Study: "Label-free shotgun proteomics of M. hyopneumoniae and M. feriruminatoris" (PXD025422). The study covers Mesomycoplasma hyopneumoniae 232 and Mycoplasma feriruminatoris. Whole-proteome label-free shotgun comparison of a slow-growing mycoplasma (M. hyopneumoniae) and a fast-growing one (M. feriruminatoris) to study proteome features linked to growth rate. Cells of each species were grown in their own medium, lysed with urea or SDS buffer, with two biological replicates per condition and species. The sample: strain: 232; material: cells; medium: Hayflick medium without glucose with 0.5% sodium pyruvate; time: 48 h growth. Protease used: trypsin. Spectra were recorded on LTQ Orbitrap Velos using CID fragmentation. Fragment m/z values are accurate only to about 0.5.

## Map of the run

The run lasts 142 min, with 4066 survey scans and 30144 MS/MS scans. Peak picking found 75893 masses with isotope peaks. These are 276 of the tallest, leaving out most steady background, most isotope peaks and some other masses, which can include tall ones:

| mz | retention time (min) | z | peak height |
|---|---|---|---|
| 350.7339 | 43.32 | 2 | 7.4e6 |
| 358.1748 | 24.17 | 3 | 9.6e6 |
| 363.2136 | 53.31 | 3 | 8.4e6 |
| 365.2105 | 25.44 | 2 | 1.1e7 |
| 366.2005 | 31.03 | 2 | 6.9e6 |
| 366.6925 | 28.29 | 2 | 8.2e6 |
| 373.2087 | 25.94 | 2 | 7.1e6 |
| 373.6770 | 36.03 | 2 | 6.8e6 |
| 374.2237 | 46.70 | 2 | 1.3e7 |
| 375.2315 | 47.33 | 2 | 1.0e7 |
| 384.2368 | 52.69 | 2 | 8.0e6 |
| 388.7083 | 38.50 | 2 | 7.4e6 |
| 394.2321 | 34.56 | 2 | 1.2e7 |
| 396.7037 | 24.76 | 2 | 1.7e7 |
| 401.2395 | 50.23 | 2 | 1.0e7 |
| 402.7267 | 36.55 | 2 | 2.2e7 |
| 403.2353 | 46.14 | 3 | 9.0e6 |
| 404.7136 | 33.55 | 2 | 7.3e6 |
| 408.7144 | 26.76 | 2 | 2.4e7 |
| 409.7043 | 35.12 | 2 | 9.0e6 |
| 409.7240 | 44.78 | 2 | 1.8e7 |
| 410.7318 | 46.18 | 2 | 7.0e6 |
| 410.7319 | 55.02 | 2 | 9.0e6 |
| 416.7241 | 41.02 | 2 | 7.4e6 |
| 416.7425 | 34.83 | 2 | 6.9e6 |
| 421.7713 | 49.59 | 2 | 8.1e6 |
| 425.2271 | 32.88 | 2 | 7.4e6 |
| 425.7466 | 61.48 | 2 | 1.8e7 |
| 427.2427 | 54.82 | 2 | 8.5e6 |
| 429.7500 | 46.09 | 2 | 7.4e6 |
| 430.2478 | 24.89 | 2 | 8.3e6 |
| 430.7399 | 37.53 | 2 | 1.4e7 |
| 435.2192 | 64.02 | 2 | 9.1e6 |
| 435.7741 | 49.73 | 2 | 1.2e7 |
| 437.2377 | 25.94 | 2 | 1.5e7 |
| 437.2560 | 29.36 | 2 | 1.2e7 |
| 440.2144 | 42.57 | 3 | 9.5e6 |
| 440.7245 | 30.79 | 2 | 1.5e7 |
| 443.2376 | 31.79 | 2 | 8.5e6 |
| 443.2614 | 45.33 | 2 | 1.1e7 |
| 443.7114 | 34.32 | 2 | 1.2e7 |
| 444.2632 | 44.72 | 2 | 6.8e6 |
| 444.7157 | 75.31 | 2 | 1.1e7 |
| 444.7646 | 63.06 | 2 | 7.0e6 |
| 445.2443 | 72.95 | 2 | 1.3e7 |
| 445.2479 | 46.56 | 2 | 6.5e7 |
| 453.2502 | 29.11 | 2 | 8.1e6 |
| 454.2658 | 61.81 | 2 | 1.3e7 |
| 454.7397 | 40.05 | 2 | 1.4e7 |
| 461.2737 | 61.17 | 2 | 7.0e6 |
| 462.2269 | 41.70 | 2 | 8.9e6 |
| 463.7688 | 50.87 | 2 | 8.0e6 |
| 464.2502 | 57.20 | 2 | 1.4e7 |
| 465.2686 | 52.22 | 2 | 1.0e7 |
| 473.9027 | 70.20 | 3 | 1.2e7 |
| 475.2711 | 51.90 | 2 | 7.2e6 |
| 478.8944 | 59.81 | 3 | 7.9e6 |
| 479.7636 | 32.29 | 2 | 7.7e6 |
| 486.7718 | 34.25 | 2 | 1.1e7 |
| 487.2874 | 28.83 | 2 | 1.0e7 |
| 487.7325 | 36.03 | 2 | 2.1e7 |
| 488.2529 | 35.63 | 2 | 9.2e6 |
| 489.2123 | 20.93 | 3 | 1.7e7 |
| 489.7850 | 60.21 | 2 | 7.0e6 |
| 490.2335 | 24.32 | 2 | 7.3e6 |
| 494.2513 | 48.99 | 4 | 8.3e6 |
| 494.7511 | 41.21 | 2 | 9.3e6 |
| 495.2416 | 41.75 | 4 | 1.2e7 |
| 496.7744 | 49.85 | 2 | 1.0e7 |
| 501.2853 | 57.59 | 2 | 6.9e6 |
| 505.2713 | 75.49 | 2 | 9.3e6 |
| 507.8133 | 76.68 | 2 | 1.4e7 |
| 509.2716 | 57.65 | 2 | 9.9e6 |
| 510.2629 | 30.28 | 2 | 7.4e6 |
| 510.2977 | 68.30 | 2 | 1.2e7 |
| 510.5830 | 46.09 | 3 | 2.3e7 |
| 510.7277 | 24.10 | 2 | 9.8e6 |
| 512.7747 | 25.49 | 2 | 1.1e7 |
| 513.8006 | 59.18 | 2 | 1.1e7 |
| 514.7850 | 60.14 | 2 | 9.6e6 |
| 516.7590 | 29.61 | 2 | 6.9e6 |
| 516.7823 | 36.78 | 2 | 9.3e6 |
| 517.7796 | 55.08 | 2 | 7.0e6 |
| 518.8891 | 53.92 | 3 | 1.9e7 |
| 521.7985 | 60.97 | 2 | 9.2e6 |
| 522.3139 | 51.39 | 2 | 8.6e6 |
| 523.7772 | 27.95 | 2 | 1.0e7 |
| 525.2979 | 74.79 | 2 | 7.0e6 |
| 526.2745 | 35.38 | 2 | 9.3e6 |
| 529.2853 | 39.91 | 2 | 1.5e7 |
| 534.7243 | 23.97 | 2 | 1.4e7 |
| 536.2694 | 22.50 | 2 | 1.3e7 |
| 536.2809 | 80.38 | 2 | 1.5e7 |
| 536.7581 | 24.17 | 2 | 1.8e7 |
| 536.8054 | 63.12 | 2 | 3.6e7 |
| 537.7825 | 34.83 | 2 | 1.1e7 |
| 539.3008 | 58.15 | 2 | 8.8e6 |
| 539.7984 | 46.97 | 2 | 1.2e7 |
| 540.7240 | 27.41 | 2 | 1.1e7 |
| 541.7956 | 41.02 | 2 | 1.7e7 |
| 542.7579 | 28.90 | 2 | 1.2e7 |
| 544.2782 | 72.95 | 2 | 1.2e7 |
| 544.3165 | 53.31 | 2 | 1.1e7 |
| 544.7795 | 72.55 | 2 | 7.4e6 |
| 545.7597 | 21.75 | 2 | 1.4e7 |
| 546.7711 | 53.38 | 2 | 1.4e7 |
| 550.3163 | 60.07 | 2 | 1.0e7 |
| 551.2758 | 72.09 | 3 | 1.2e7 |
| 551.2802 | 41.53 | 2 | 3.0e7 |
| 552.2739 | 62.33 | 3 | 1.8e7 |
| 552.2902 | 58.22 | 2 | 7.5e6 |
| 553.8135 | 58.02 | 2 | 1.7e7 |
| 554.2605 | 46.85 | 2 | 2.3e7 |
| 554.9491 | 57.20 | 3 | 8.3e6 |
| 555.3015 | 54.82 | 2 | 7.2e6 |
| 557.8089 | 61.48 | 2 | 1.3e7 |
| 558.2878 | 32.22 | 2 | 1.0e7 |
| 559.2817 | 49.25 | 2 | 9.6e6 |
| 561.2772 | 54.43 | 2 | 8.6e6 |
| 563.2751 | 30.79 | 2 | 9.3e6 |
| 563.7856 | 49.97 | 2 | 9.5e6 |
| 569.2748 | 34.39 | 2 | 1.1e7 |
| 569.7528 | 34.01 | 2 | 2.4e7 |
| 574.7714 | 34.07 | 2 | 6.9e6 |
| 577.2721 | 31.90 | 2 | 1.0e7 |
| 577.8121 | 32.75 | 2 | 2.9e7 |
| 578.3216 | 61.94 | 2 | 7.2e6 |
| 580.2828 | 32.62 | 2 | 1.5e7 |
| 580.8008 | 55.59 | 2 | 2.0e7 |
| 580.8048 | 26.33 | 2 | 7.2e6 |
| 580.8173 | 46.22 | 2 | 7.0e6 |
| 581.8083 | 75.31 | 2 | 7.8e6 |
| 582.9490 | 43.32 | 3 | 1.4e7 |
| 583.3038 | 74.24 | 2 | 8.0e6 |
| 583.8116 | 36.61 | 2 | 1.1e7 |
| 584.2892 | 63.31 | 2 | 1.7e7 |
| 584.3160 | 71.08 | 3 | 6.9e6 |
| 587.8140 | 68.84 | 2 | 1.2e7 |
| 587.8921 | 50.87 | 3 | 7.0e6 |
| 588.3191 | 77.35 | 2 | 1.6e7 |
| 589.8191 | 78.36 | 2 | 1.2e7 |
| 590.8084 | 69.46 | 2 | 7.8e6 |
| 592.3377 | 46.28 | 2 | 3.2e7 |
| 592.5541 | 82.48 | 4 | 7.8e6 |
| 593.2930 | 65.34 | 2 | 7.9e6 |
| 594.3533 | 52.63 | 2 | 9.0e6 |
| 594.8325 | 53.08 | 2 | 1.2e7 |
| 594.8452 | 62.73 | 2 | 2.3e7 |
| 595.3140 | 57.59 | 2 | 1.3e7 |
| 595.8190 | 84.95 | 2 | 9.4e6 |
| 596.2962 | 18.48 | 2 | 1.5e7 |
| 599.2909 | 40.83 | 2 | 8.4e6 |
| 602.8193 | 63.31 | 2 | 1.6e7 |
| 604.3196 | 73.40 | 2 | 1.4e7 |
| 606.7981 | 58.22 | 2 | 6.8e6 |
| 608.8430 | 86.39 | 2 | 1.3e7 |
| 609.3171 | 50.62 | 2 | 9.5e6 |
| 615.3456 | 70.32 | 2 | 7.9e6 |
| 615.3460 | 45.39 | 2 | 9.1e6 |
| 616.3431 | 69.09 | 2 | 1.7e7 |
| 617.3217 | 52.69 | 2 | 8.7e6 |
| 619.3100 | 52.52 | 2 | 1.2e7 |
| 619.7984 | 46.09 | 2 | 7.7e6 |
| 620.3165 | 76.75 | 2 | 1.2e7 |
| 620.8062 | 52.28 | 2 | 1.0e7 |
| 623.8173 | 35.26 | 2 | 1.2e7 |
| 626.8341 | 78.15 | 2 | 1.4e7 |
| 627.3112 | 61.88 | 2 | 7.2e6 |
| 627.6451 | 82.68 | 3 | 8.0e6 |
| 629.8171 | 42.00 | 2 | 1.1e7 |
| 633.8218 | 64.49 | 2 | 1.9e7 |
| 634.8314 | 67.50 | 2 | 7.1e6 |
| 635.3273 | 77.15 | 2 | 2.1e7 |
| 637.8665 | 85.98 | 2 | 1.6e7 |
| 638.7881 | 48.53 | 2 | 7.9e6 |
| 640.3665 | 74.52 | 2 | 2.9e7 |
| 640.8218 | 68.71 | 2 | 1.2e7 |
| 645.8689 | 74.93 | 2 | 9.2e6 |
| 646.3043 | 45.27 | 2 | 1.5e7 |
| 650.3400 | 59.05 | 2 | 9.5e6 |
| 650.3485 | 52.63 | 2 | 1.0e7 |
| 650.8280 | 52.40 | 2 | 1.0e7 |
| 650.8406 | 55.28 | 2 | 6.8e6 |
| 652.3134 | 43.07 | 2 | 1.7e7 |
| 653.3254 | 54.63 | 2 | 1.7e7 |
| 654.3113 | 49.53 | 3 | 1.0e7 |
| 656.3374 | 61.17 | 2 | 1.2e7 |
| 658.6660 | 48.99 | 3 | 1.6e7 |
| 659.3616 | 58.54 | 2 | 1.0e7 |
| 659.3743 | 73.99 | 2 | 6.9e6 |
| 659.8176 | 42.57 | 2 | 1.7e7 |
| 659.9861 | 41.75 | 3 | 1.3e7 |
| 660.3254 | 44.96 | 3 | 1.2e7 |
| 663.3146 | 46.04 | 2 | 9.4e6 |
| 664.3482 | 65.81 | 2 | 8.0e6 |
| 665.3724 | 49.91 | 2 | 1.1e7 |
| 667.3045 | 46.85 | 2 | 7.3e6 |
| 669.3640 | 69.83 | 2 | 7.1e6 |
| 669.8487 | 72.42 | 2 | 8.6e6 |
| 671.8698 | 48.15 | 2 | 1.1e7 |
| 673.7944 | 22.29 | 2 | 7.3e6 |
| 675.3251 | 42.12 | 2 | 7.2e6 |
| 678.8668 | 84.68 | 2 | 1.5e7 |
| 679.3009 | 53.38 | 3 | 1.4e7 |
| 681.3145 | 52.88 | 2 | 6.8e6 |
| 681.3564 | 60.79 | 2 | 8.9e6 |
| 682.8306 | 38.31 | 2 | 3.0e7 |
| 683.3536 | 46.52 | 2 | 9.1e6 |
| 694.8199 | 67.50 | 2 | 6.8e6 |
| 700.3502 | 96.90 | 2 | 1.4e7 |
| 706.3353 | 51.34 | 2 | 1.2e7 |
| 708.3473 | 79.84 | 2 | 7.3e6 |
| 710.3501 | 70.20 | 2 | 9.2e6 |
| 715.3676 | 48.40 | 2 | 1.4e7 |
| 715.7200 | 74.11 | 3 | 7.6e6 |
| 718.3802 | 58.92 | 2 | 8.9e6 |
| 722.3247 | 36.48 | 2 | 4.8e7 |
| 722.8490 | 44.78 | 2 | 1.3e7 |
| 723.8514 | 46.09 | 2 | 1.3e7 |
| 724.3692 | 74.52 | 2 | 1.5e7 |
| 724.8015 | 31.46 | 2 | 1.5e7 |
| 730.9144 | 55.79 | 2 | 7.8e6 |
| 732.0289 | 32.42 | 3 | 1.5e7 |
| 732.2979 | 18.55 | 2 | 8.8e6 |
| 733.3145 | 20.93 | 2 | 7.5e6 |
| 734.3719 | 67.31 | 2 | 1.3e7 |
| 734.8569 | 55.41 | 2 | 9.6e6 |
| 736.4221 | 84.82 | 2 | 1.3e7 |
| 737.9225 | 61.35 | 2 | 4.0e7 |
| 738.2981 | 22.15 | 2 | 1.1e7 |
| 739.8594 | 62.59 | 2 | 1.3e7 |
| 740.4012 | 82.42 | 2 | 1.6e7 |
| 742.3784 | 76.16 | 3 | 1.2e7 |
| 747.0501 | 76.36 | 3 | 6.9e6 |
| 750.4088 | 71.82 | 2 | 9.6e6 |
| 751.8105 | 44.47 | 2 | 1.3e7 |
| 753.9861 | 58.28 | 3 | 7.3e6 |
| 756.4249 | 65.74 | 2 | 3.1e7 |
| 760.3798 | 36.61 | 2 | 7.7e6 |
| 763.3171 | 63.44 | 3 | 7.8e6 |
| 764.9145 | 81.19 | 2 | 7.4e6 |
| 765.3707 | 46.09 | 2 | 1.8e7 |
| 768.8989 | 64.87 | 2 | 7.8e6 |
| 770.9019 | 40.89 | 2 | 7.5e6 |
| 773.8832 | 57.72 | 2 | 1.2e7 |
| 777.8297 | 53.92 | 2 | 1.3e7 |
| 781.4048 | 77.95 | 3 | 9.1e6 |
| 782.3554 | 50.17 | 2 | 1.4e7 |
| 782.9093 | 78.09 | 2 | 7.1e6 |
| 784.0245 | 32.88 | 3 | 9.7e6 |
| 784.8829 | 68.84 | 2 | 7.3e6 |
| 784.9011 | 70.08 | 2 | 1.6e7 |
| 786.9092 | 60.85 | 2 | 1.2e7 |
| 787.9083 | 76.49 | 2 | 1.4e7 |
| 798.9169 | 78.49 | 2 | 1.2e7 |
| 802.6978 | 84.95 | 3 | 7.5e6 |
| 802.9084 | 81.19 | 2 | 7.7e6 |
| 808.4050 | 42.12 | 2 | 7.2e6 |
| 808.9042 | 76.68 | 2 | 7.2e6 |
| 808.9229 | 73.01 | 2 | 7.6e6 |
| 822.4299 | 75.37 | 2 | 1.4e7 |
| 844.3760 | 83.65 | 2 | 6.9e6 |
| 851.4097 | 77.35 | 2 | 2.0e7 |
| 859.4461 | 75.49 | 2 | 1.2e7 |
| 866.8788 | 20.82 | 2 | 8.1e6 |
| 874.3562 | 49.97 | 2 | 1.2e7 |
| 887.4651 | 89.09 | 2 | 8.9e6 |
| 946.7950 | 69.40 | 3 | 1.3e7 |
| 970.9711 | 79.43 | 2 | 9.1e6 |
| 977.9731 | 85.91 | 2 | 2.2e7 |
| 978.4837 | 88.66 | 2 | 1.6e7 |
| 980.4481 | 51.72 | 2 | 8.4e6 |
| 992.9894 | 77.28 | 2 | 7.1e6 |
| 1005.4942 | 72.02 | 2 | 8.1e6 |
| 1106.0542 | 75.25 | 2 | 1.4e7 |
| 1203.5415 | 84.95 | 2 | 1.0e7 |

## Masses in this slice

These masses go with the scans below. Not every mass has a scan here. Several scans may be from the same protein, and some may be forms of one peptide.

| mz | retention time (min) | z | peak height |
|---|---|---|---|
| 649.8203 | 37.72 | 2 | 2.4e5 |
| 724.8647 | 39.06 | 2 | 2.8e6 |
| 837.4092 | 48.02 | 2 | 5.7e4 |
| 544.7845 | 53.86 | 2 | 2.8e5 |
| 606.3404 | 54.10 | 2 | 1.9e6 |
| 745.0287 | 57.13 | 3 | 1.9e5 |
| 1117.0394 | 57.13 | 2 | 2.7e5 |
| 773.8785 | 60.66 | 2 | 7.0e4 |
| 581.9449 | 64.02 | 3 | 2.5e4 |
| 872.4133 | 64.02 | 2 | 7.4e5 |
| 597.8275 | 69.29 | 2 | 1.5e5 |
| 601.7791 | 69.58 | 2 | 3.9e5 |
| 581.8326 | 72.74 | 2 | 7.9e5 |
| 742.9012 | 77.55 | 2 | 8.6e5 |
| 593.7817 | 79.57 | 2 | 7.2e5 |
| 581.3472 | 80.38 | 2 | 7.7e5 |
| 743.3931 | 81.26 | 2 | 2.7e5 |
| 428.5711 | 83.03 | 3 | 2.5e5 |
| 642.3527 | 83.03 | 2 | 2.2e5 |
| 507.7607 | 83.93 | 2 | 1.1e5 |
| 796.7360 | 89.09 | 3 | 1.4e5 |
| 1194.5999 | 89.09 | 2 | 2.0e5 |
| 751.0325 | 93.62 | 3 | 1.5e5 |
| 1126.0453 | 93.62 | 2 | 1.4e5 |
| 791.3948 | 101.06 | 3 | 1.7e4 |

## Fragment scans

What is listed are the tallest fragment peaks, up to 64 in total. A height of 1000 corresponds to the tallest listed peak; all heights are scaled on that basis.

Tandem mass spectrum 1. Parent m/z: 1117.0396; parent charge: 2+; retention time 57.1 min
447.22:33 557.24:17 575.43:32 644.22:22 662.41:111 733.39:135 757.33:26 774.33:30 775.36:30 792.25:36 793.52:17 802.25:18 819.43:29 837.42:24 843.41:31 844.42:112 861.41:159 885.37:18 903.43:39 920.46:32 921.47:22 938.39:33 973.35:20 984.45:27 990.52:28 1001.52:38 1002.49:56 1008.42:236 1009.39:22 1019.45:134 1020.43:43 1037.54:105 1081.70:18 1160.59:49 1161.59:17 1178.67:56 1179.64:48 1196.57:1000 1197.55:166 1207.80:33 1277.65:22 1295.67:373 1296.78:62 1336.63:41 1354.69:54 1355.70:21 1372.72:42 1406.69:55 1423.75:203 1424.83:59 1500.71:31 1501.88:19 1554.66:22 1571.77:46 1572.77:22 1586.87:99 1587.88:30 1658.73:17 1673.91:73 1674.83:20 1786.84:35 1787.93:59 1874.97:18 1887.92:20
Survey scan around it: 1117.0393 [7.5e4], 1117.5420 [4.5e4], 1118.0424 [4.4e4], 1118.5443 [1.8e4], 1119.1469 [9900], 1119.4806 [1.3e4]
Matches:
#1 SLSASNSYQVSTFQASQTQAK: 99%
What each peak is: y4 (447.22), y5 (575.43), y6 (662.41), y7 (733.39), b8-H2O (792.25), y15 2+ (837.42), y8-H2O (843.41), y8-NH3 (844.42), y8 (861.41), b9-H2O (920.46), b9 (938.39), y9-H2O (990.52), y9 (1008.42), y9 13C (1009.39), b10-H2O (1019.45), b10 (1037.54), y11-H2O (1178.67), y11 (1196.57), y11 13C (1197.55), y12-H2O (1277.65), y12 (1295.67), y12 13C (1296.78), b13-H2O (1354.69), b13 (1372.72), y13-NH3 (1406.69), y13 (1423.75), y13 13C (1424.83), b14 (1500.71), b14 13C (1501.88), b15-NH3 (1554.66), b15 (1571.77), b15 13C (1572.77), y14 (1586.87), y14 13C (1587.88), b16 (1658.73), y15 (1673.91), y15 13C (1674.83), b17 (1786.84), y16 (1787.93), y17 (1874.97), b18 (1887.92)

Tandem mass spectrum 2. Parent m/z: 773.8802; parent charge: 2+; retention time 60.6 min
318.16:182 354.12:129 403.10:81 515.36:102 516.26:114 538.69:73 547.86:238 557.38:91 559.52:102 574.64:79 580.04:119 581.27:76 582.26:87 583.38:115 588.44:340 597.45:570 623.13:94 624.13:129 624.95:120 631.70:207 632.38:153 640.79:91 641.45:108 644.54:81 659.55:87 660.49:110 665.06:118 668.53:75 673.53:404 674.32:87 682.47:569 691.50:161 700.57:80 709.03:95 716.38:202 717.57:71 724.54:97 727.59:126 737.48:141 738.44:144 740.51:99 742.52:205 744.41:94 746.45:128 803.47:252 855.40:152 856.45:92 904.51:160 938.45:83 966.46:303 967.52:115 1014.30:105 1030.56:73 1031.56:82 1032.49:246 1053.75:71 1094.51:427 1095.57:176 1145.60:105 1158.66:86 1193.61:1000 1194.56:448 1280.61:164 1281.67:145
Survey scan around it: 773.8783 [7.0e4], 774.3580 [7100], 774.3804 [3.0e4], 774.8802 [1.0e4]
Matches:
#1 RSLSASNSYQVSTF: 99%
What each peak is: y3 (354.12), b5 (515.36), y5 (581.27), b11 2+ (597.45), b13 2+ (691.50), b7 (716.38), b7 13C (717.57), y6 (744.41), b8 (803.47), a9 (938.45), b9 (966.46), b9 13C (967.52), y9 (1032.49), b10 (1094.51), b10 13C (1095.57), b11 (1193.61), b11 13C (1194.56), b12 (1280.61), b12 13C (1281.67)

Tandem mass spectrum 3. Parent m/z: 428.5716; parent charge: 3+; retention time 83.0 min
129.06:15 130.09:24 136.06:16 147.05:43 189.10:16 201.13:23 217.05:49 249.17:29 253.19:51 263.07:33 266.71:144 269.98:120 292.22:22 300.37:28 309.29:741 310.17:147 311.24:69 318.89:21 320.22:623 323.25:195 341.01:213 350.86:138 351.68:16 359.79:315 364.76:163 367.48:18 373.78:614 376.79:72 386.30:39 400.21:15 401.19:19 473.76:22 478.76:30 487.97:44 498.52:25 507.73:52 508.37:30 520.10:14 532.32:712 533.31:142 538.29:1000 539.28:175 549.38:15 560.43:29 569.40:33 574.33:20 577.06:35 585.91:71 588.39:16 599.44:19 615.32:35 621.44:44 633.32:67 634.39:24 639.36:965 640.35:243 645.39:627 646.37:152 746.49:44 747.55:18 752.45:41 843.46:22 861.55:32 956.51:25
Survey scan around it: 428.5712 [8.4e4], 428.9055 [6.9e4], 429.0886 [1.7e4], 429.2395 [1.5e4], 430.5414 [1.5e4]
Matches:
#1 IRFDITDLYK: 99%
What each peak is: y1-NH3 (130.09), Y immonium (136.06), y1 (147.05), b2-NH3 (253.19), b4 2+ (266.71), y4 2+ (269.98), y2-H2O (292.22), y2 (310.17), y5 2+ (320.22), b5 2+ (323.25), b6-H2O 2+ (364.76), b6 2+ (373.78), y6 2+ (376.79), b8-H2O 2+ (478.76), b8 2+ (487.97), y8 2+ (507.73), b4 (532.32), b4 13C (533.31), y4 (538.29), y4 13C (539.28), b9 2+ (569.40), y9 2+ (585.91), y5 (639.36), y5 13C (640.35), b5 (645.39), b5 13C (646.37), b6 (746.49), b6 13C (747.55), y6 (752.45), b7-H2O (843.46), b7 (861.55), b8-H2O (956.51)

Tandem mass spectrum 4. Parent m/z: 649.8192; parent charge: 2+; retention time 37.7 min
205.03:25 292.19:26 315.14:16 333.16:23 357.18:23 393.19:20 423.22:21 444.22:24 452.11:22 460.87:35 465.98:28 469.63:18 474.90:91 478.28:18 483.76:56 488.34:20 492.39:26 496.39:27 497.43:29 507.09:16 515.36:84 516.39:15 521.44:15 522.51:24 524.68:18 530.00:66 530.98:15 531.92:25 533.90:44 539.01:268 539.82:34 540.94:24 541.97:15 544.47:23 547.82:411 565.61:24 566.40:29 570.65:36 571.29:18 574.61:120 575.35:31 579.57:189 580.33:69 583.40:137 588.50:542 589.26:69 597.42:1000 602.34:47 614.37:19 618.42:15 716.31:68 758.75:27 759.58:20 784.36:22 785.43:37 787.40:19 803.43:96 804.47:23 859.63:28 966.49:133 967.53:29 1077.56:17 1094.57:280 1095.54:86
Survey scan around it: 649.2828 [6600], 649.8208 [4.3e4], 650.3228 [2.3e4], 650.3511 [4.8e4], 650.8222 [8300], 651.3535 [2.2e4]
Against scan 2, the neutral mass is about 248.12 Da lighter. Shared peaks include that scan's b5, b7, b8, b9, b10 and b11 2+. Moved by the same mass: that scan's y5 to 333.16 (y3 here), y6 to 496.39 (y4 here), y9 to 784.36 (y7 here).
Matches:
#1 RSLSASNSYQVS: 99%
What each peak is: y2 (205.03), y3 (333.16), b3 (357.18), b4 (444.22), b9-H2O 2+ (474.90), y4 (496.39), b5-H2O (497.43), b5 (515.36), b5 13C (516.39), b10-H2O 2+ (539.01), b10 2+ (547.82), y5 (583.40), b11-H2O 2+ (588.50), b11 2+ (597.42), b6 (602.34), b7 (716.31), y7 (784.36), b8-H2O (785.43), b8 (803.43), b8 13C (804.47), b9 (966.49), b9 13C (967.53), b10-NH3 (1077.56), b10 (1094.57), b10 13C (1095.54)

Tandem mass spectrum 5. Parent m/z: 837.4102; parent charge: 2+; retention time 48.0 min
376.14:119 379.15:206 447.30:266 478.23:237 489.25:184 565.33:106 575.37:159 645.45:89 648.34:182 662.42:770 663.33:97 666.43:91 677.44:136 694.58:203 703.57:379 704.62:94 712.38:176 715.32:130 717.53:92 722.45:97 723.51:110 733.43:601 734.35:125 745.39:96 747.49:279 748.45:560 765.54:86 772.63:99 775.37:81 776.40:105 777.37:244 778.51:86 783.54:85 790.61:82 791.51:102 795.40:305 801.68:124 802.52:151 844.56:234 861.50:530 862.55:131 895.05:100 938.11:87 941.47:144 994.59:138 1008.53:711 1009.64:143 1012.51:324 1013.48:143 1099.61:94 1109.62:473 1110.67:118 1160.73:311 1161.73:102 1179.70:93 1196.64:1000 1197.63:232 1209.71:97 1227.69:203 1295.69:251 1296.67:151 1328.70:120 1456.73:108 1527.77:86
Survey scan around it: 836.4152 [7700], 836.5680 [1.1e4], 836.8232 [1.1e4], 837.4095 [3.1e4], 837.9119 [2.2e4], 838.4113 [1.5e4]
Against scan 1, the neutral mass is about 559.26 Da lighter. Recurring here: scan 1's y4, y5, y6, y7, y8, y9, y11 and y12. Moved by the same mass: scan 1's b9 to 379.15 (b3 here), b10 to 478.23 (b4 here), b14 to 941.47 (b8 here), b15 to 1012.51 (b9 here), b16 to 1099.61 (b10 here).
Matches:
#1 SYQVSTFQASQTQAK: 99%
What each peak is: b3 (379.15), y4 (447.30), b4 (478.23), b5 (565.33), y5 (575.37), b6-H2O (648.34), y6 (662.42), y6 13C (663.33), b6 (666.43), y13-H2O 2+ (703.57), y13 2+ (712.38), y7 (733.43), y7 13C (734.35), b7-H2O (795.40), y8 (861.50), y8 13C (862.55), b8 (941.47), b9-H2O (994.59), y9 (1008.53), y9 13C (1009.64), b9 (1012.51), b9 13C (1013.48), b10 (1099.61), y10 (1109.62), y10 13C (1110.67), y11 (1196.64), y11 13C (1197.63), b11 (1227.69), y12 (1295.69), y12 13C (1296.67), b12 (1328.70), b13 (1456.73), b14 (1527.77)

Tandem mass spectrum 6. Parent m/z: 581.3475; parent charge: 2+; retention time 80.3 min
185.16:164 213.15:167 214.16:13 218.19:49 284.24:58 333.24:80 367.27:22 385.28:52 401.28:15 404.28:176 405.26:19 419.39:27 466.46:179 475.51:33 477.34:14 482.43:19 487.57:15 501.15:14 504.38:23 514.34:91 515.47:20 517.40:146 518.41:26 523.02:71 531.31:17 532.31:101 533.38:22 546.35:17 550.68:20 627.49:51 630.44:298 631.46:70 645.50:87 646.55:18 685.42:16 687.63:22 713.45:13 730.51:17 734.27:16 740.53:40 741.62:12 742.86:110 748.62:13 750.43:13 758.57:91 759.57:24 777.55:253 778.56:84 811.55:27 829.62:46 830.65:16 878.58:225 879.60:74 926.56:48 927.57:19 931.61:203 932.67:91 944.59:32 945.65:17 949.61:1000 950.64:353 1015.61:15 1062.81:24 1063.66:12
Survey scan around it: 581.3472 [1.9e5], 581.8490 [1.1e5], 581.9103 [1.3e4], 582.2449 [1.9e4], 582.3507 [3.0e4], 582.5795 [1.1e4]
Matches:
#1 VIATFILADAK: 99%
What each peak is: a2 (185.16), b2 (213.15), y2 (218.19), b3 (284.24), y3 (333.24), b4-H2O (367.27), b4 (385.28), y4 (404.28), y4 13C (405.26), y9-H2O 2+ (466.46), y9 2+ (475.51), a5 (504.38), b5-H2O (514.34), b5-H2O 13C (515.47), y5 (517.40), y5 13C (518.41), b5 (532.31), b5 13C (533.38), b6-H2O (627.49), y6 (630.44), y6 13C (631.46), b6 (645.50), b6 13C (646.55), b7-H2O (740.53), b7-H2O 13C (741.62), b7 (758.57), y7 (777.55), y7 13C (778.56), b8-H2O (811.55), b8 (829.62), b8 13C (830.65), y8 (878.58), y8 13C (879.60), b9-H2O (926.56), b9-H2O 13C (927.57), y9-H2O (931.61), y9-H2O 13C (932.67), b9 (944.59), b9 13C (945.65), y9 (949.61), y9 13C (950.64), b10 (1015.61), y10 (1062.81), y10 13C (1063.66)

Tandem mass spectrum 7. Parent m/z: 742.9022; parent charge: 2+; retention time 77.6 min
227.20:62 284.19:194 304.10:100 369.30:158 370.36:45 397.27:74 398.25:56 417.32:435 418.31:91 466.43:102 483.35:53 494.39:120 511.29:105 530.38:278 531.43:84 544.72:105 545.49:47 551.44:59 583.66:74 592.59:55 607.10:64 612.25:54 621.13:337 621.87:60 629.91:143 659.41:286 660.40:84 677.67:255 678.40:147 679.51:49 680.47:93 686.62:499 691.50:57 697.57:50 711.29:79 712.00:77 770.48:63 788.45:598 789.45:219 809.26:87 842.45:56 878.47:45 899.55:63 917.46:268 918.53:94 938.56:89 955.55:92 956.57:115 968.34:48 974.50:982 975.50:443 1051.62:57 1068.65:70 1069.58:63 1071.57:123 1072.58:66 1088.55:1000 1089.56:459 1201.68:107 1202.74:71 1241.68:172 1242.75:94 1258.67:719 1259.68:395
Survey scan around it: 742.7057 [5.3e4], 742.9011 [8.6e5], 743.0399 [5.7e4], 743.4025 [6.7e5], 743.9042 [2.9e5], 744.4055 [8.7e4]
Matches:
#1 ILGLNGEEEIIER: 99%
What each peak is: b2 (227.20), b3 (284.19), y2 (304.10), a4 (369.30), b4 (397.27), y3 (417.32), y3 13C (418.31), a5 (483.35), b5-NH3 (494.39), b5 (511.29), y4 (530.38), y4 13C (531.43), y9 2+ (544.72), b6-NH3 (551.44), y11 2+ (629.91), y5 (659.41), y5 13C (660.40), b7-NH3 (680.47), y12 2+ (686.62), b7 (697.57), y6-H2O (770.48), y6 (788.45), y6 13C (789.45), y7-H2O (899.55), y7 (917.46), y7 13C (918.53), b9-NH3 (938.56), b9 (955.55), y8-H2O (956.57), y8 (974.50), y8 13C (975.50), b10-NH3 (1051.62), b10 (1068.65), y9-NH3 (1071.57), y9-NH3 13C (1072.58), y9 (1088.55), y9 13C (1089.56), y10 (1201.68), y10 13C (1202.74), y11-NH3 (1241.68), y11-NH3 13C (1242.75), y11 (1258.67), y11 13C (1259.68)

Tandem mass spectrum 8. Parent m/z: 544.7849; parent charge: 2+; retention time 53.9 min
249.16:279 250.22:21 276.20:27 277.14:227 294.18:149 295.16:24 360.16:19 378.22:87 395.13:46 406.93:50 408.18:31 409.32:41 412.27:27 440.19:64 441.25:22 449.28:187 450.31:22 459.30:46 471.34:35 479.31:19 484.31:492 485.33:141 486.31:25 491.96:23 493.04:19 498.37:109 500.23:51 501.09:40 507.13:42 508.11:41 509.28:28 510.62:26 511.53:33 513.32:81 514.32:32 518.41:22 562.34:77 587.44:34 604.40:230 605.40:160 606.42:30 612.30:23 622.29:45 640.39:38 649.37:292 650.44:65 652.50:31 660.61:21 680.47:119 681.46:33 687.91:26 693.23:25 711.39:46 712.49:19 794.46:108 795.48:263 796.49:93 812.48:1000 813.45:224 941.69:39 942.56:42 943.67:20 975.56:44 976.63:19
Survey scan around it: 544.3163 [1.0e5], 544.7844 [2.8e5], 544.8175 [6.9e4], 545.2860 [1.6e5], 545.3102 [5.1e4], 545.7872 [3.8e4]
Matches:
#1 LYYSLAGSSK: 99%
What each peak is: a2 (249.16), b2 (277.14), y4-H2O (360.16), y4 (378.22), a3 (412.27), b3 (440.19), b3 13C (441.25), y5 (449.28), y5 13C (450.31), y6 (562.34), b5-H2O (622.29), b5 (640.39), y7 (649.37), y7 13C (650.44), b6 (711.39), b6 13C (712.49), y8-H2O (794.46), y8-NH3 (795.48), y8-NH3 13C (796.49), y8 (812.48), y8 13C (813.45), b9 (942.56), b9 13C (943.67), y9 (975.56), y9 13C (976.63)

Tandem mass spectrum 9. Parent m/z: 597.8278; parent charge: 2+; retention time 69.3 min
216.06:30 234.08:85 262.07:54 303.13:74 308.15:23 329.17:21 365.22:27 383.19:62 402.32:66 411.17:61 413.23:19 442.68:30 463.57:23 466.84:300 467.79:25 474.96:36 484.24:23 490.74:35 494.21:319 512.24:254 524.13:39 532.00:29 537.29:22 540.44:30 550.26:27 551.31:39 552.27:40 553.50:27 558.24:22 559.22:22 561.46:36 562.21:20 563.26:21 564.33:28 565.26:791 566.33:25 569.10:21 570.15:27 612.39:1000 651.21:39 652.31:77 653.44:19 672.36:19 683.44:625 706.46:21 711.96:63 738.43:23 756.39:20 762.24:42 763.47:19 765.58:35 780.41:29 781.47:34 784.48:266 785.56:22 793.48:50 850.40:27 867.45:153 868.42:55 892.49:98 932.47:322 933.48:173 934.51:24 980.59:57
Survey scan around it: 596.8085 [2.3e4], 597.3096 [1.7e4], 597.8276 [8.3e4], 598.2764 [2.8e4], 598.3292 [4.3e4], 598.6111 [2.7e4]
Matches:
#1 (pyro)-QGEITAPIVGAR: 90%
What each peak is: y3 (303.13), a4 (383.19), y4 (402.32), b4 (411.17), a5 (484.24), b5-H2O (494.21), b5 (512.24), b6-H2O (565.26), y6 (612.39), a7 (652.31), y7 (683.44), y8 (784.48), y8 13C (785.56), b8 (793.48), b9 (892.49), b10-NH3 (932.47), b10-NH3 13C (933.48)

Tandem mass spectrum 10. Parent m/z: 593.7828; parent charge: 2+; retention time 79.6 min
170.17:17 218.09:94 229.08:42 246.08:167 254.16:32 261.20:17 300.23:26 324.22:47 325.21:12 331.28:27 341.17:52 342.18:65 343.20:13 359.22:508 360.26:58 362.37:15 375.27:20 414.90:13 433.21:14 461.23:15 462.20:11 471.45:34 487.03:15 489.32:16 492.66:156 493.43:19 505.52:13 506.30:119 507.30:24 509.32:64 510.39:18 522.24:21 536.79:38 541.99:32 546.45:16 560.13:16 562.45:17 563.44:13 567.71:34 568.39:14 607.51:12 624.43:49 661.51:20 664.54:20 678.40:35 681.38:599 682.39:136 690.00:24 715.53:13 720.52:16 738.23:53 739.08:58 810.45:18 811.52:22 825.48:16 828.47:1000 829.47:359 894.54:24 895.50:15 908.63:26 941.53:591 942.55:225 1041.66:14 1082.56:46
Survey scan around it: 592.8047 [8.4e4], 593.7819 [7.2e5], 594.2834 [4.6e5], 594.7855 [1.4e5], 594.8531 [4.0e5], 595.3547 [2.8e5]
Matches:
#1 NMLFGDFTNK: 99%
What each peak is: a2 (218.09), b2-NH3 (229.08), b2 (246.08), a3 (331.28), b3-NH3 (342.18), b3 (359.22), b3 13C (360.26), y8 2+ (471.45), b4 (506.30), b4 13C (507.30), y4 (509.32), y4 13C (510.39), y9 2+ (536.79), y5 (624.43), b6 (678.40), y6 (681.38), y6 13C (682.39), y7-NH3 (811.52), y7 (828.47), y7 13C (829.47), y8 (941.53), y8 13C (942.55)

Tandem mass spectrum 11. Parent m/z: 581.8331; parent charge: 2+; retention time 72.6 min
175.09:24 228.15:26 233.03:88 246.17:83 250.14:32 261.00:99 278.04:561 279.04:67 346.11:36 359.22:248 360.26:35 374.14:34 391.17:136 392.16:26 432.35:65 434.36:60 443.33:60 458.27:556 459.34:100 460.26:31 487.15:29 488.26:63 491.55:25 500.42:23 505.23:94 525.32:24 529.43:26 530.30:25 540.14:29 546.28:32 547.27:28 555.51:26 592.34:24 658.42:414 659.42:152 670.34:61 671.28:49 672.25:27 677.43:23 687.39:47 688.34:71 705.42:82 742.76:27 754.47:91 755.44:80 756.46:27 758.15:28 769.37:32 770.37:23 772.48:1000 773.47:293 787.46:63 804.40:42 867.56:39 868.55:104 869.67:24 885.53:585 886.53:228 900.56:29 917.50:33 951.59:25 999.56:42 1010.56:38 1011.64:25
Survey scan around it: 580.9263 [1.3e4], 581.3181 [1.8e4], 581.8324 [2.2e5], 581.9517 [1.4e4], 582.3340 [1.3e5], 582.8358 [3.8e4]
Matches:
#1 YNINSIVLAR: 99%
What each peak is: y1 (175.09), y2-H2O (228.15), y2 (246.17), a2 (250.14), b2-NH3 (261.00), b2 (278.04), y3 (359.22), y3 13C (360.26), b3-NH3 (374.14), b3 (391.17), b3 13C (392.16), y4 (458.27), y4 13C (459.34), b4-H2O (487.15), b4-NH3 (488.26), b4 (505.23), b5 (592.34), y6 (658.42), y6 13C (659.42), b6-H2O (687.39), b6-NH3 (688.34), b6 (705.42), y7-H2O (754.47), y7 (772.48), y7 13C (773.47), b7-NH3 (787.46), b7 (804.40), y8-H2O (867.56), y8-NH3 (868.55), y8-NH3 13C (869.67), y8 (885.53), y8 13C (886.53), b8-NH3 (900.56), b8 (917.50), y9 (999.56)

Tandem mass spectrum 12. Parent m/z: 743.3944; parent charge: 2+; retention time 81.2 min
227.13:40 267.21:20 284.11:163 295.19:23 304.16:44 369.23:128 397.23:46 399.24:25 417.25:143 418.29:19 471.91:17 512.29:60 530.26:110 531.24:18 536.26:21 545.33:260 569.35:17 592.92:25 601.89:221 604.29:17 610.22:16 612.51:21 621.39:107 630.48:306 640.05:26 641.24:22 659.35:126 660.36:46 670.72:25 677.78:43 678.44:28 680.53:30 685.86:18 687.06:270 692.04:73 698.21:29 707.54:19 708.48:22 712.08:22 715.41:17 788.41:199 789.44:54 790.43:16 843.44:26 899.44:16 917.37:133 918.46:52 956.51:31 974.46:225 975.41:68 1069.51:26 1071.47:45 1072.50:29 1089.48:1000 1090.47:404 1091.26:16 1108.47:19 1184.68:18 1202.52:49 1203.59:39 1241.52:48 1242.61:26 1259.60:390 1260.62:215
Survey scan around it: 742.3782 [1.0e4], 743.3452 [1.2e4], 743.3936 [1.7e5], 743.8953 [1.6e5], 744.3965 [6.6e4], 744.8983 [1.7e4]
Compared with scan 7, the neutral mass is about 0.98 Da heavier. Recurring here: that scan's y2, y3, y4, y5, y6, y7, y8 and y12 2+.
Matches:
#1 ILGLN(deam)GEEEIIER: 99%
What each peak is: b2 (227.13), b3 (284.11), y2 (304.16), a4 (369.23), b4 (397.23), y3-H2O (399.24), y3 (417.25), y3 13C (418.29), y4 (530.26), y4 13C (531.24), y9-H2O 2+ (536.26), y9 2+ (545.33), b6 (569.35), y10 2+ (601.89), y11-H2O 2+ (621.39), y11 2+ (630.48), y5 (659.35), y5 13C (660.36), y12 2+ (687.06), b7 (698.21), y6 (788.41), y6 13C (789.44), y7-H2O (899.44), y7 (917.37), y7 13C (918.46), y8 (974.46), y8 13C (975.41), b10 (1069.51), y9-H2O (1071.47), y9 (1089.48), y9 13C (1090.47), y10 (1202.52), y10 13C (1203.59), y11-H2O (1241.52), y11 (1259.60), y11 13C (1260.62)

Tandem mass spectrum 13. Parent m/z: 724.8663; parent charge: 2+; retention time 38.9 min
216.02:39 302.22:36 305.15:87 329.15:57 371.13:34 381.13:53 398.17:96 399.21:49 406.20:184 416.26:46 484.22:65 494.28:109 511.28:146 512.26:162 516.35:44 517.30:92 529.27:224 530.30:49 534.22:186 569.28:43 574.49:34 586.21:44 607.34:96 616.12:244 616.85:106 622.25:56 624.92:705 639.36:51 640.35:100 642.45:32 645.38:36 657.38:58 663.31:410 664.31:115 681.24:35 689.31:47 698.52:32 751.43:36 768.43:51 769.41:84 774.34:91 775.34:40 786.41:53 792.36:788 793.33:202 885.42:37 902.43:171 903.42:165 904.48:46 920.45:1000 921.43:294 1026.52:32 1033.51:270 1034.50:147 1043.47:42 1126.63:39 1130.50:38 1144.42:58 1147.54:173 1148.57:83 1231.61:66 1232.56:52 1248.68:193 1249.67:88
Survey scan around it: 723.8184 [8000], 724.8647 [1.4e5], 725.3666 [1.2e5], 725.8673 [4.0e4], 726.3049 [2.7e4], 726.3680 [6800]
Matches:
#1 SITNLQEEQTSAK: 99%
What each peak is: b3 (302.22), y3 (305.15), b4-H2O (398.17), y4 (406.20), b4 (416.26), b5-H2O (511.28), b5-NH3 (512.26), y5-H2O (516.35), y9 2+ or y5-NH3 (517.30), b5 (529.27), b5 13C (530.30), y5 (534.22), y10 2+ (574.49), y11 2+ (624.92), b6-H2O (639.36), b6-NH3 (640.35), y6-H2O (645.38), b6 (657.38), y6 (663.31), y6 13C (664.31), y12 2+ (681.24), b7-H2O (768.43), b7-NH3 (769.41), y7-H2O (774.34), b7 (786.41), y7 (792.36), y7 13C (793.33), y8-H2O (902.43), y8 (920.45), y8 13C (921.43), b9-NH3 (1026.52), y9 (1033.51), y9 13C (1034.50), b9 (1043.47), b10-H2O (1126.63), y10-NH3 (1130.50), b10 (1144.42), y10 (1147.54), y10 13C (1148.57), y11 (1248.68), y11 13C (1249.67)

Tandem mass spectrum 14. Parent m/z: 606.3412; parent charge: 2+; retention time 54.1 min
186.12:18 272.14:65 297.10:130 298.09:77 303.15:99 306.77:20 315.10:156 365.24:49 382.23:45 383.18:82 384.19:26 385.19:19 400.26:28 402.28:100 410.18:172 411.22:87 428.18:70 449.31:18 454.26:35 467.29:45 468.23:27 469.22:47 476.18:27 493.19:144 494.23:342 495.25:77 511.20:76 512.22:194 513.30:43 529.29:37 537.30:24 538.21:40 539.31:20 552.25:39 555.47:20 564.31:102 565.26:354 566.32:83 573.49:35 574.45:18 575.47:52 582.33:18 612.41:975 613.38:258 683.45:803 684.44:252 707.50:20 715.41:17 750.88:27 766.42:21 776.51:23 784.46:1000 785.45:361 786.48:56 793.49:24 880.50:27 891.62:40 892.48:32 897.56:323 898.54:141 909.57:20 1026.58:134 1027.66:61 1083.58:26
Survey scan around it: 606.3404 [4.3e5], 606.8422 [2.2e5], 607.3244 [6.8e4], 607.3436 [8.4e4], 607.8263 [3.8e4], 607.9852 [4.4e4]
Relative to scan 9, the neutral mass is about 17.03 Da heavier. Recurring here: that scan's y3, y4, y6, y7 and y8. Moved by the same mass: that scan's b4 to 428.18, b5 to 529.29, b9 to 909.57.
Matches:
#1 QGEITAPIVGAR: 99%
What each peak is: b2 (186.12), b3-H2O (297.10), y3 (303.15), y6 2+ (306.77), b3 (315.10), a4 (400.26), y4 (402.28), b4-H2O (410.18), b4 (428.18), b5-H2O (511.20), b5-NH3 (512.22), b5-NH3 13C (513.30), b5 (529.29), b6-H2O (582.33), y6 (612.41), y6 13C (613.38), y7 (683.45), y7 13C (684.44), y8-H2O (766.42), y8 (784.46), y8 13C (785.45), b8-NH3 (793.49), y9-NH3 (880.50), b9-H2O (891.62), y9 (897.56), y9 13C (898.54), b9 (909.57), y10 (1026.58), y10 13C (1027.66), y11 (1083.58)

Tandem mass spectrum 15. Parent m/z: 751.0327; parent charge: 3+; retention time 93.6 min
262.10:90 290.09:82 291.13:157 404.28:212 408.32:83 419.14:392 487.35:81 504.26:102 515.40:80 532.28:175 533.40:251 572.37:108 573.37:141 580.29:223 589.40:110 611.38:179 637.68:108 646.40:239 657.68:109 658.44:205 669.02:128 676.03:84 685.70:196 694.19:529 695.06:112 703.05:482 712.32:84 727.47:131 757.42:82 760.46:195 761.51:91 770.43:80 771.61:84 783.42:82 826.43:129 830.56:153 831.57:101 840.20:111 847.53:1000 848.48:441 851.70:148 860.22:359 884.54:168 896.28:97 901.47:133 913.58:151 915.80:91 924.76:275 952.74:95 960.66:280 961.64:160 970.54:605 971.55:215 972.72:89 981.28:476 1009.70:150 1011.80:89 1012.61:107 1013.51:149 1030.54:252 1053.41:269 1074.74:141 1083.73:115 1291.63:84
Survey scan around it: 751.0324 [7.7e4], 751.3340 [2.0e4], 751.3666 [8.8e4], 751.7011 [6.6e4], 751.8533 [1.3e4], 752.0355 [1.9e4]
Matches:
#1 DNTNQNTLEFNLSNLEIGSK: 99%
What each peak is: y3 (291.13), y4 (404.28), y5 (533.40), b5 (573.37), b10-H2O 2+ (580.29), b10 2+ (589.40), y11 2+ (611.38), y6 (646.40), y12 2+ (676.03), b12-H2O 2+ (694.19), b12 2+ (703.05), y7 (760.46), y7 13C (761.51), b7-H2O (770.43), y15 2+ (840.20), y8 (847.53), y8 13C (848.48), b15 2+ (860.22), b8 (901.47), b16 2+ (924.76), y9 (960.66), y9 13C (961.64), b17 2+ (981.28), b18 2+ (1009.70), y18 2+ (1011.80), b9-NH3 (1013.51), b9 (1030.54), y10 (1074.74), b11 (1291.63)

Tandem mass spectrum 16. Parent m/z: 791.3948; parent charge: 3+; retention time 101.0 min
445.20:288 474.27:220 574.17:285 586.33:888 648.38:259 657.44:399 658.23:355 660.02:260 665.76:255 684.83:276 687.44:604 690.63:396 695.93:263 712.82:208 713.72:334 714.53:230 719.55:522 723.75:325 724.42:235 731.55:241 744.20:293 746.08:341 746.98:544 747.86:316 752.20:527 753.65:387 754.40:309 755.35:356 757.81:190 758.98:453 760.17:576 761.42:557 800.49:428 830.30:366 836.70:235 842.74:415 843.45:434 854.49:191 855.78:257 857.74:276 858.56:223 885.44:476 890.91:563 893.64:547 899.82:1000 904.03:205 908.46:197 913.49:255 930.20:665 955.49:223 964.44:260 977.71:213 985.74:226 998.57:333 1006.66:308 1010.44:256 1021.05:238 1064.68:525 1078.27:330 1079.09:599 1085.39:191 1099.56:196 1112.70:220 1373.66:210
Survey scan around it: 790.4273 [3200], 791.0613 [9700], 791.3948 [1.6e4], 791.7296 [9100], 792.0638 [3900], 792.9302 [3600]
Matches:
#1 (pyro)-QGIYEIDENSLEILDAPSASPK: 85%
#2 another sequence or form: 15%
What each peak is: b4 (445.20), b5 (574.17), y6 (586.33), y7 (657.44), b6 (687.44), b13 2+ (744.20), y16 2+ (843.45), y9 (885.44), y17 2+ (899.82), b8-H2O (913.49), y18-H2O 2+ (955.49), y18 2+ (964.44), y10 (998.57)

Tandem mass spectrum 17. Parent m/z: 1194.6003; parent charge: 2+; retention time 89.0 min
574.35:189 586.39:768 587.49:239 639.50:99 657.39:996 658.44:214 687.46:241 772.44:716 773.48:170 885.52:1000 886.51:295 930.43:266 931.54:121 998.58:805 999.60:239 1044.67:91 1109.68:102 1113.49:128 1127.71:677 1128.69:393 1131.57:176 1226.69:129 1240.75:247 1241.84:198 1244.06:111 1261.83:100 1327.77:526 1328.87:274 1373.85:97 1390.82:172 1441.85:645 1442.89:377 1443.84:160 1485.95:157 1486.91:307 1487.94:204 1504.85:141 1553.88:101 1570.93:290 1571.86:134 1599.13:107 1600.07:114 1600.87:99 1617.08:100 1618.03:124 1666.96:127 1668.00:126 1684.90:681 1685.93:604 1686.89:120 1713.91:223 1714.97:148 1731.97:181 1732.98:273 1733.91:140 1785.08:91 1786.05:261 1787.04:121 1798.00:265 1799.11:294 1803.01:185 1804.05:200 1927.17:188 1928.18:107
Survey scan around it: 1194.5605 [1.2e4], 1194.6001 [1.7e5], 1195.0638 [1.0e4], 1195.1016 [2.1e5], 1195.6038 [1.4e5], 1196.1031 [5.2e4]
Matches:
#1 QGIYEINENSLEILDAPSASPK: 99%
What each peak is: b5-NH3 (574.35), y6 (586.39), y6 13C (587.49), y7-H2O (639.50), y7 (657.39), y7 13C (658.44), b6-NH3 (687.46), y8 (772.44), y8 13C (773.48), y9 (885.52), y9 13C (886.51), b8-NH3 (930.43), b8-NH3 13C (931.54), y10 (998.58), y10 13C (999.60), b9-NH3 (1044.67), y11-H2O (1109.68), y11 (1127.71), y11 13C (1128.69), b10-NH3 (1131.57), y12 (1240.75), y12 13C (1241.84), y13 (1327.77), y13 13C (1328.87), b12 (1390.82), y14 (1441.85), y14 13C (1442.89), y15-NH3 (1553.88), y15 (1570.93), y15 13C (1571.86), y16 (1684.90), y16 13C (1685.93), b15-H2O (1713.91), b15-H2O 13C (1714.97), b15 (1731.97), y17 (1798.00), y17 13C (1799.11), b16 (1803.01), b16 13C (1804.05), y18 (1927.17), y18 13C (1928.18)

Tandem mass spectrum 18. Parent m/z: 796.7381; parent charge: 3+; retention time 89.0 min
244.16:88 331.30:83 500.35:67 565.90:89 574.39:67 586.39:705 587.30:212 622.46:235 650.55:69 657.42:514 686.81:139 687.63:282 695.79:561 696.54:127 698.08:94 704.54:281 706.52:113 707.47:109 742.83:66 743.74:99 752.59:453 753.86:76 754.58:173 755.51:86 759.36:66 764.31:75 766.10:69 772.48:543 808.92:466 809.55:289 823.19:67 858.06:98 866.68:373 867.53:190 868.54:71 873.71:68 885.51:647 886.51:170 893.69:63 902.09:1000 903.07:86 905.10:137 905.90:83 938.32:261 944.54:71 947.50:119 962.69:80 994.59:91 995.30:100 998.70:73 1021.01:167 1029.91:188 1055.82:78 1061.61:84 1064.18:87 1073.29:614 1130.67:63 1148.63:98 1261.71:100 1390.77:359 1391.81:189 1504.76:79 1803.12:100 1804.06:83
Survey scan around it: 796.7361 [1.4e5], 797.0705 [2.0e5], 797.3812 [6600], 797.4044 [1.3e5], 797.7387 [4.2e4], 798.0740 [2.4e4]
Same neutral mass as scan 17, in a different charge state and at about the same time. Shared peaks include that scan's b12, y6, y7, y8, y9 and y10.
Matches:
#1 QGIYEINENSLEILDAPSASPK: 98%
What each peak is: y2 (244.16), y3 (331.30), b5-NH3 (574.39), y6 (586.39), y6 13C (587.30), b11-H2O 2+ (622.46), y7 (657.42), b12-H2O 2+ (686.81), b12 2+ (695.79), b6 (704.54), b13 2+ (752.59), y8 (772.48), b14 2+ (808.92), b15 2+ (866.68), y9 (885.51), y9 13C (886.51), b16 2+ (902.09), b8 (947.50), y10 (998.70), b19 2+ (1029.91), b9 (1061.61), b20-H2O 2+ (1064.18), b20 2+ (1073.29), b10 (1148.63), b11 (1261.71), b12 (1390.77), b12 13C (1391.81)

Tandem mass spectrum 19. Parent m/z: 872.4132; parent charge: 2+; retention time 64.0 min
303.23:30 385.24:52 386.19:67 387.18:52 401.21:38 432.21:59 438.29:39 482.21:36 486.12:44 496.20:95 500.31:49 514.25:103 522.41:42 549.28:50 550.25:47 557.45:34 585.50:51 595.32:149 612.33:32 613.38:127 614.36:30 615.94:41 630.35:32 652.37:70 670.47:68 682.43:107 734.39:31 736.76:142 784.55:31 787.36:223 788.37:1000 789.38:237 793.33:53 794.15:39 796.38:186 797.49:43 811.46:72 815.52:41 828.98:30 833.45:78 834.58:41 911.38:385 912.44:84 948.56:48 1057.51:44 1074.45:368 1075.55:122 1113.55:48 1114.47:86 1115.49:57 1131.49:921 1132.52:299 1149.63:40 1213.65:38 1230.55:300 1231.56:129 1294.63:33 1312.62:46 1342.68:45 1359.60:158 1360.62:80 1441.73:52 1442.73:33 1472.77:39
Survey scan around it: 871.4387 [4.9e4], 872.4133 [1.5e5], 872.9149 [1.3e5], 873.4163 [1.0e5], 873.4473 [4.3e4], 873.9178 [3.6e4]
Matches:
#1 SAIIEVGYDNSYEQR: 99%
What each peak is: y2 (303.23), b4 (385.24), y3 (432.21), b5-H2O (496.20), b5 (514.25), a6 (585.50), y4 or b6-H2O (595.32), b6 (613.38), b6 13C (614.36), y10 2+ (615.94), b7-H2O (652.37), b7 (670.47), y5 (682.43), y12 2+ (736.76), y6 (796.38), y6 13C (797.49), b8-H2O (815.52), y14 2+ (828.98), b8 (833.45), b8 13C (834.58), y7 (911.38), y7 13C (912.44), b9 (948.56), y8-NH3 (1057.51), y8 (1074.45), y8 13C (1075.55), y9-H2O (1113.55), y9-NH3 (1114.47), y9-NH3 13C (1115.49), y9 (1131.49), b11 (1149.63), y10 (1230.55), y10 13C (1231.56), b12-H2O (1294.63), b12 (1312.62), y11 (1359.60), y11 13C (1360.62), b13 (1441.73), b13 13C (1442.73), y12 (1472.77)

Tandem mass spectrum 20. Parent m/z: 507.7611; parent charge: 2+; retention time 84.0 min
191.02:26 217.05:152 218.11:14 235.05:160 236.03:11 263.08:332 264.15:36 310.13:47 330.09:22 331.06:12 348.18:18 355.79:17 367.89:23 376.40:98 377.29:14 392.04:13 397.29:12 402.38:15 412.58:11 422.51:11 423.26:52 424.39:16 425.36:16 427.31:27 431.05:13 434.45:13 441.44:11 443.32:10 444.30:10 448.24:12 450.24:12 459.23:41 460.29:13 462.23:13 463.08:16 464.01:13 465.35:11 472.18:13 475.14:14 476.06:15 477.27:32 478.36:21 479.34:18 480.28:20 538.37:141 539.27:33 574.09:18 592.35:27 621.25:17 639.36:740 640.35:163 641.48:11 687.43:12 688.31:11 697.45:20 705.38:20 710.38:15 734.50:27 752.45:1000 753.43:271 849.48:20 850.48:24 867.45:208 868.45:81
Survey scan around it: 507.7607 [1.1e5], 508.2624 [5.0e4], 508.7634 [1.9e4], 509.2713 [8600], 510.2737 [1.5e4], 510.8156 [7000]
Against scan 3, the neutral mass is about 269.19 Da lighter. The peaks in common include scan 3's y2, y4, y5 and y6. Moved by the same mass: scan 3's b4 to 263.08 (b2 here), b5 to 376.40 (b3 here), b6 to 477.27 (b4 here), b7 to 592.35 (b5 here).
Matches:
#1 FDITDLYK: 99%
What each peak is: a2 (235.05), b2 (263.08), y2 (310.13), y6-H2O 2+ (367.89), b3 (376.40), b3 13C (377.29), y3 (423.26), y3 13C (424.39), b4-H2O (459.23), b4-H2O 13C (460.29), b4 (477.27), y4 (538.37), y4 13C (539.27), b5 (592.35), y5 (639.36), y5 13C (640.35), y6-H2O (734.50), y6 (752.45), y6 13C (753.43), y7 (867.45), b7 (868.45)

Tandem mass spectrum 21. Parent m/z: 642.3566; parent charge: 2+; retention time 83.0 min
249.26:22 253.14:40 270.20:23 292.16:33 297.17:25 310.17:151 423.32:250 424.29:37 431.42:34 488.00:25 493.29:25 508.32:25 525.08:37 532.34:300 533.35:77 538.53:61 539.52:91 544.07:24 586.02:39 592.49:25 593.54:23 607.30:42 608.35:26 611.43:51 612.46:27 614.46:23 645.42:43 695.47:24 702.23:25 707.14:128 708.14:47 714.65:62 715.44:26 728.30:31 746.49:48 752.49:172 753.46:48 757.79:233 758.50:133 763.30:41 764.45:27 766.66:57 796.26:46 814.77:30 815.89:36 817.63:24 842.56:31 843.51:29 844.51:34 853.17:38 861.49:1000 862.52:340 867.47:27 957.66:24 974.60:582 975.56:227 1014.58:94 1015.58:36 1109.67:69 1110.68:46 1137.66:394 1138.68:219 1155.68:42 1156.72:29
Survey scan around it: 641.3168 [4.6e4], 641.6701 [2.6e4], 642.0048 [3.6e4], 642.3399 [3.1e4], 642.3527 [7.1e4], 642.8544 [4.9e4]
The same neutral mass as scan 3, in a different charge state and at about the same time. Shared peaks include that scan's b4, b5, b6, b7, y2 and y6.
Matches:
#1 IRFDITDLYK: 99%
What each peak is: b2-NH3 (253.14), b2 (270.20), y2 (310.17), y3 (423.32), y3 13C (424.29), b4 (532.34), b4 13C (533.35), b5 (645.42), b6 (746.49), y6 (752.49), y6 13C (753.46), b7-NH3 (844.51), b7 (861.49), b7 13C (862.52), y7 (867.47), b8-NH3 (957.66), b8 (974.60), b8 13C (975.56), y8 (1014.58), y8 13C (1015.58), a9 (1109.67), b9 (1137.66), b9 13C (1138.68)

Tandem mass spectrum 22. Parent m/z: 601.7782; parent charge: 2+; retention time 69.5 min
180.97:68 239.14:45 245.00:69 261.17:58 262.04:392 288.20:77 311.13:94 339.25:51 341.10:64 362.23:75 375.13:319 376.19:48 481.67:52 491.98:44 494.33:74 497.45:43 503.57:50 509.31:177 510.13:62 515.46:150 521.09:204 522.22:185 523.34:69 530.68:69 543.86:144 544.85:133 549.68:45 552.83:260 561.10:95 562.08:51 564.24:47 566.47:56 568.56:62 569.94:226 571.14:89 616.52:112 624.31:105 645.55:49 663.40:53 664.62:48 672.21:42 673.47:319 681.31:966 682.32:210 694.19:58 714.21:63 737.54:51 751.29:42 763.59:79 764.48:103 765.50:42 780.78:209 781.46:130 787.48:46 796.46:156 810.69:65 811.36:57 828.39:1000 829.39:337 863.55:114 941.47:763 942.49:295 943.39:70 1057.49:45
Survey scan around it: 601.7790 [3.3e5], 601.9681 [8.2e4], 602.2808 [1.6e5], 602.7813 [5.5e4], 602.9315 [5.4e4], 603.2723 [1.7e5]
Against scan 10, the neutral mass is about 15.99 Da heavier. Shared peaks include scan 10's y4, y5, y6, y7 and y8. Moved by the same mass: scan 10's b2 to 262.04, b3 to 375.13, b4 to 522.22, b6 to 694.19.
Matches:
#1 NM(ox)LFGDFTNK: 99%
What each peak is: b2-NH3 (245.00), y2 (261.17), b2 (262.04), y3 (362.23), b3 (375.13), b3 13C (376.19), a4 (494.33), y4 (509.31), y4 13C (510.13), b4 (522.22), b4 13C (523.34), y5 (624.31), y6-H2O (663.40), y6 (681.31), y6 13C (682.32), b6 (694.19), y7-NH3 (811.36), y7 (828.39), y7 13C (829.39), y8 (941.47)

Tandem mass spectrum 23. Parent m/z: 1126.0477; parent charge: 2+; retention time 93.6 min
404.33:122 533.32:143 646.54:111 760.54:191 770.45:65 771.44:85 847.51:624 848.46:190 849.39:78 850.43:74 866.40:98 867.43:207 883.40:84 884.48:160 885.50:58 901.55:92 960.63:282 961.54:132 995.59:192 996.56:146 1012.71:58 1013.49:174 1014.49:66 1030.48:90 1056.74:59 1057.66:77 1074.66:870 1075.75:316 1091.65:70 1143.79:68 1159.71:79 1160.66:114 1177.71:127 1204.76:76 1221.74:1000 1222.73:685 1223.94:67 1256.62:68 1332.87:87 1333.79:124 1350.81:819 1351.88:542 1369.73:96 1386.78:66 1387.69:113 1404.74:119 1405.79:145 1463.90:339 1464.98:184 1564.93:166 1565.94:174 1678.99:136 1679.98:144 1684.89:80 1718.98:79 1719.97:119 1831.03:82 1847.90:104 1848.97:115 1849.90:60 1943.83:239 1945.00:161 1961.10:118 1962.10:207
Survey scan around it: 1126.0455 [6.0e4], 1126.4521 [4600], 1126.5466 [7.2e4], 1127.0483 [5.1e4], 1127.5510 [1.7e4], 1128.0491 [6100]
The same neutral mass as scan 15, in a different charge state and at about the same time. Recurring here: that scan's b9, y4, y5, y6, y7, y8, y9 and y10.
Matches:
#1 DNTNQNTLEFNLSNLEIGSK: 99%
What each peak is: y4 (404.33), y5 (533.32), y6 (646.54), y7 (760.54), b7-H2O (770.45), b7-NH3 (771.44), y8 (847.51), y8 13C (848.46), b8-H2O (883.40), b8-NH3 (884.48), b8-NH3 13C (885.50), b8 (901.55), y9 (960.63), y9 13C (961.54), b9-H2O (1012.71), b9-NH3 (1013.49), b9-NH3 13C (1014.49), b9 (1030.48), y10-H2O (1056.74), y10-NH3 (1057.66), y10 (1074.66), y10 13C (1075.75), b10-H2O (1159.71), b10-NH3 (1160.66), b10 (1177.71), y11-NH3 (1204.76), y11 (1221.74), y11 13C (1222.73), y12-NH3 (1333.79), y12 (1350.81), y12 13C (1351.88), b12-H2O (1386.78), b12-NH3 (1387.69), b12 (1404.74), y13 (1463.90), y13 13C (1464.98), y14 (1564.93), y14 13C (1565.94), y15 (1678.99), y15 13C (1679.98), b15 (1718.98), b16 (1847.90), b16 13C (1848.97), b17 (1961.10)

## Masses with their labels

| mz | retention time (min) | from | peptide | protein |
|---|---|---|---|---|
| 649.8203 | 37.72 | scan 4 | RSLSASNSYQVS | mhp446 |
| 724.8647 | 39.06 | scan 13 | SITNLQEEQTSAK | mhp446 |
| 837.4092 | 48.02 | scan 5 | SYQVSTFQASQTQAK | mhp446 |
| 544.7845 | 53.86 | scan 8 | LYYSLAGSSK | mhp446 |
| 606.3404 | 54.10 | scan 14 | QGEITAPIVGAR | mhp446 |
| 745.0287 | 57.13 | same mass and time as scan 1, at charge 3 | SLSASNSYQVSTFQASQTQAK | mhp446 |
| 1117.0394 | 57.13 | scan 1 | SLSASNSYQVSTFQASQTQAK | mhp446 |
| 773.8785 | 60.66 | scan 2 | RSLSASNSYQVSTF | mhp446 |
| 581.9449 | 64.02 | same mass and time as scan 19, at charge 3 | SAIIEVGYDNSYEQR | mhp446 |
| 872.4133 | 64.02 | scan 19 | SAIIEVGYDNSYEQR | mhp446 |
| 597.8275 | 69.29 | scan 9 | (pyro)-QGEITAPIVGAR | mhp446 |
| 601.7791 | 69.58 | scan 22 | NM(ox)LFGDFTNK | mhp446 |
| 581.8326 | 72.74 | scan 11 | YNINSIVLAR | mhp446 |
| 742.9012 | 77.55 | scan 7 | ILGLNGEEEIIER | mhp446 |
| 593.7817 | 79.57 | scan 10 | NMLFGDFTNK | mhp446 |
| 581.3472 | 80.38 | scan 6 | VIATFILADAK | mhp446 |
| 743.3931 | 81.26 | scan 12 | ILGLN(deam)GEEEIIER | mhp446 |
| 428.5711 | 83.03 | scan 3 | IRFDITDLYK | mhp446 |
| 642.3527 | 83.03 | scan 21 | IRFDITDLYK | mhp446 |
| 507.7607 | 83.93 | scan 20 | FDITDLYK | mhp446 |
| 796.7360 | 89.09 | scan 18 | QGIYEINENSLEILDAPSASPK | mhp446 |
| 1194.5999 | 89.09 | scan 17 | QGIYEINENSLEILDAPSASPK | mhp446 |
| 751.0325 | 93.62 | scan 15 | DNTNQNTLEFNLSNLEIGSK | mhp446 |
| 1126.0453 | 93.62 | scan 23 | DNTNQNTLEFNLSNLEIGSK | mhp446 |
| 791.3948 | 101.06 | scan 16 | (pyro)-QGIYEIDENSLEILDAPSASPK | mhp446 (or a close relative) |

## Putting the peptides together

- Scans 1, 2, 3, 4, 5, 6, 7, 8, 9, 10, 11, 12, 13, 14, 15, 16, 17, 18, 19, 20, 21, 22 and 23: 17 peptides of DUF1410 domain-containing protein (mhp446, Q600K9, Mesomycoplasma hyopneumoniae). These scans cover residues 708-720, 740-749, 766-795, 797-819, 831-856, 887-930 and 934-955 of its 3834 residues. 1 of the peptides could also come from a close relative.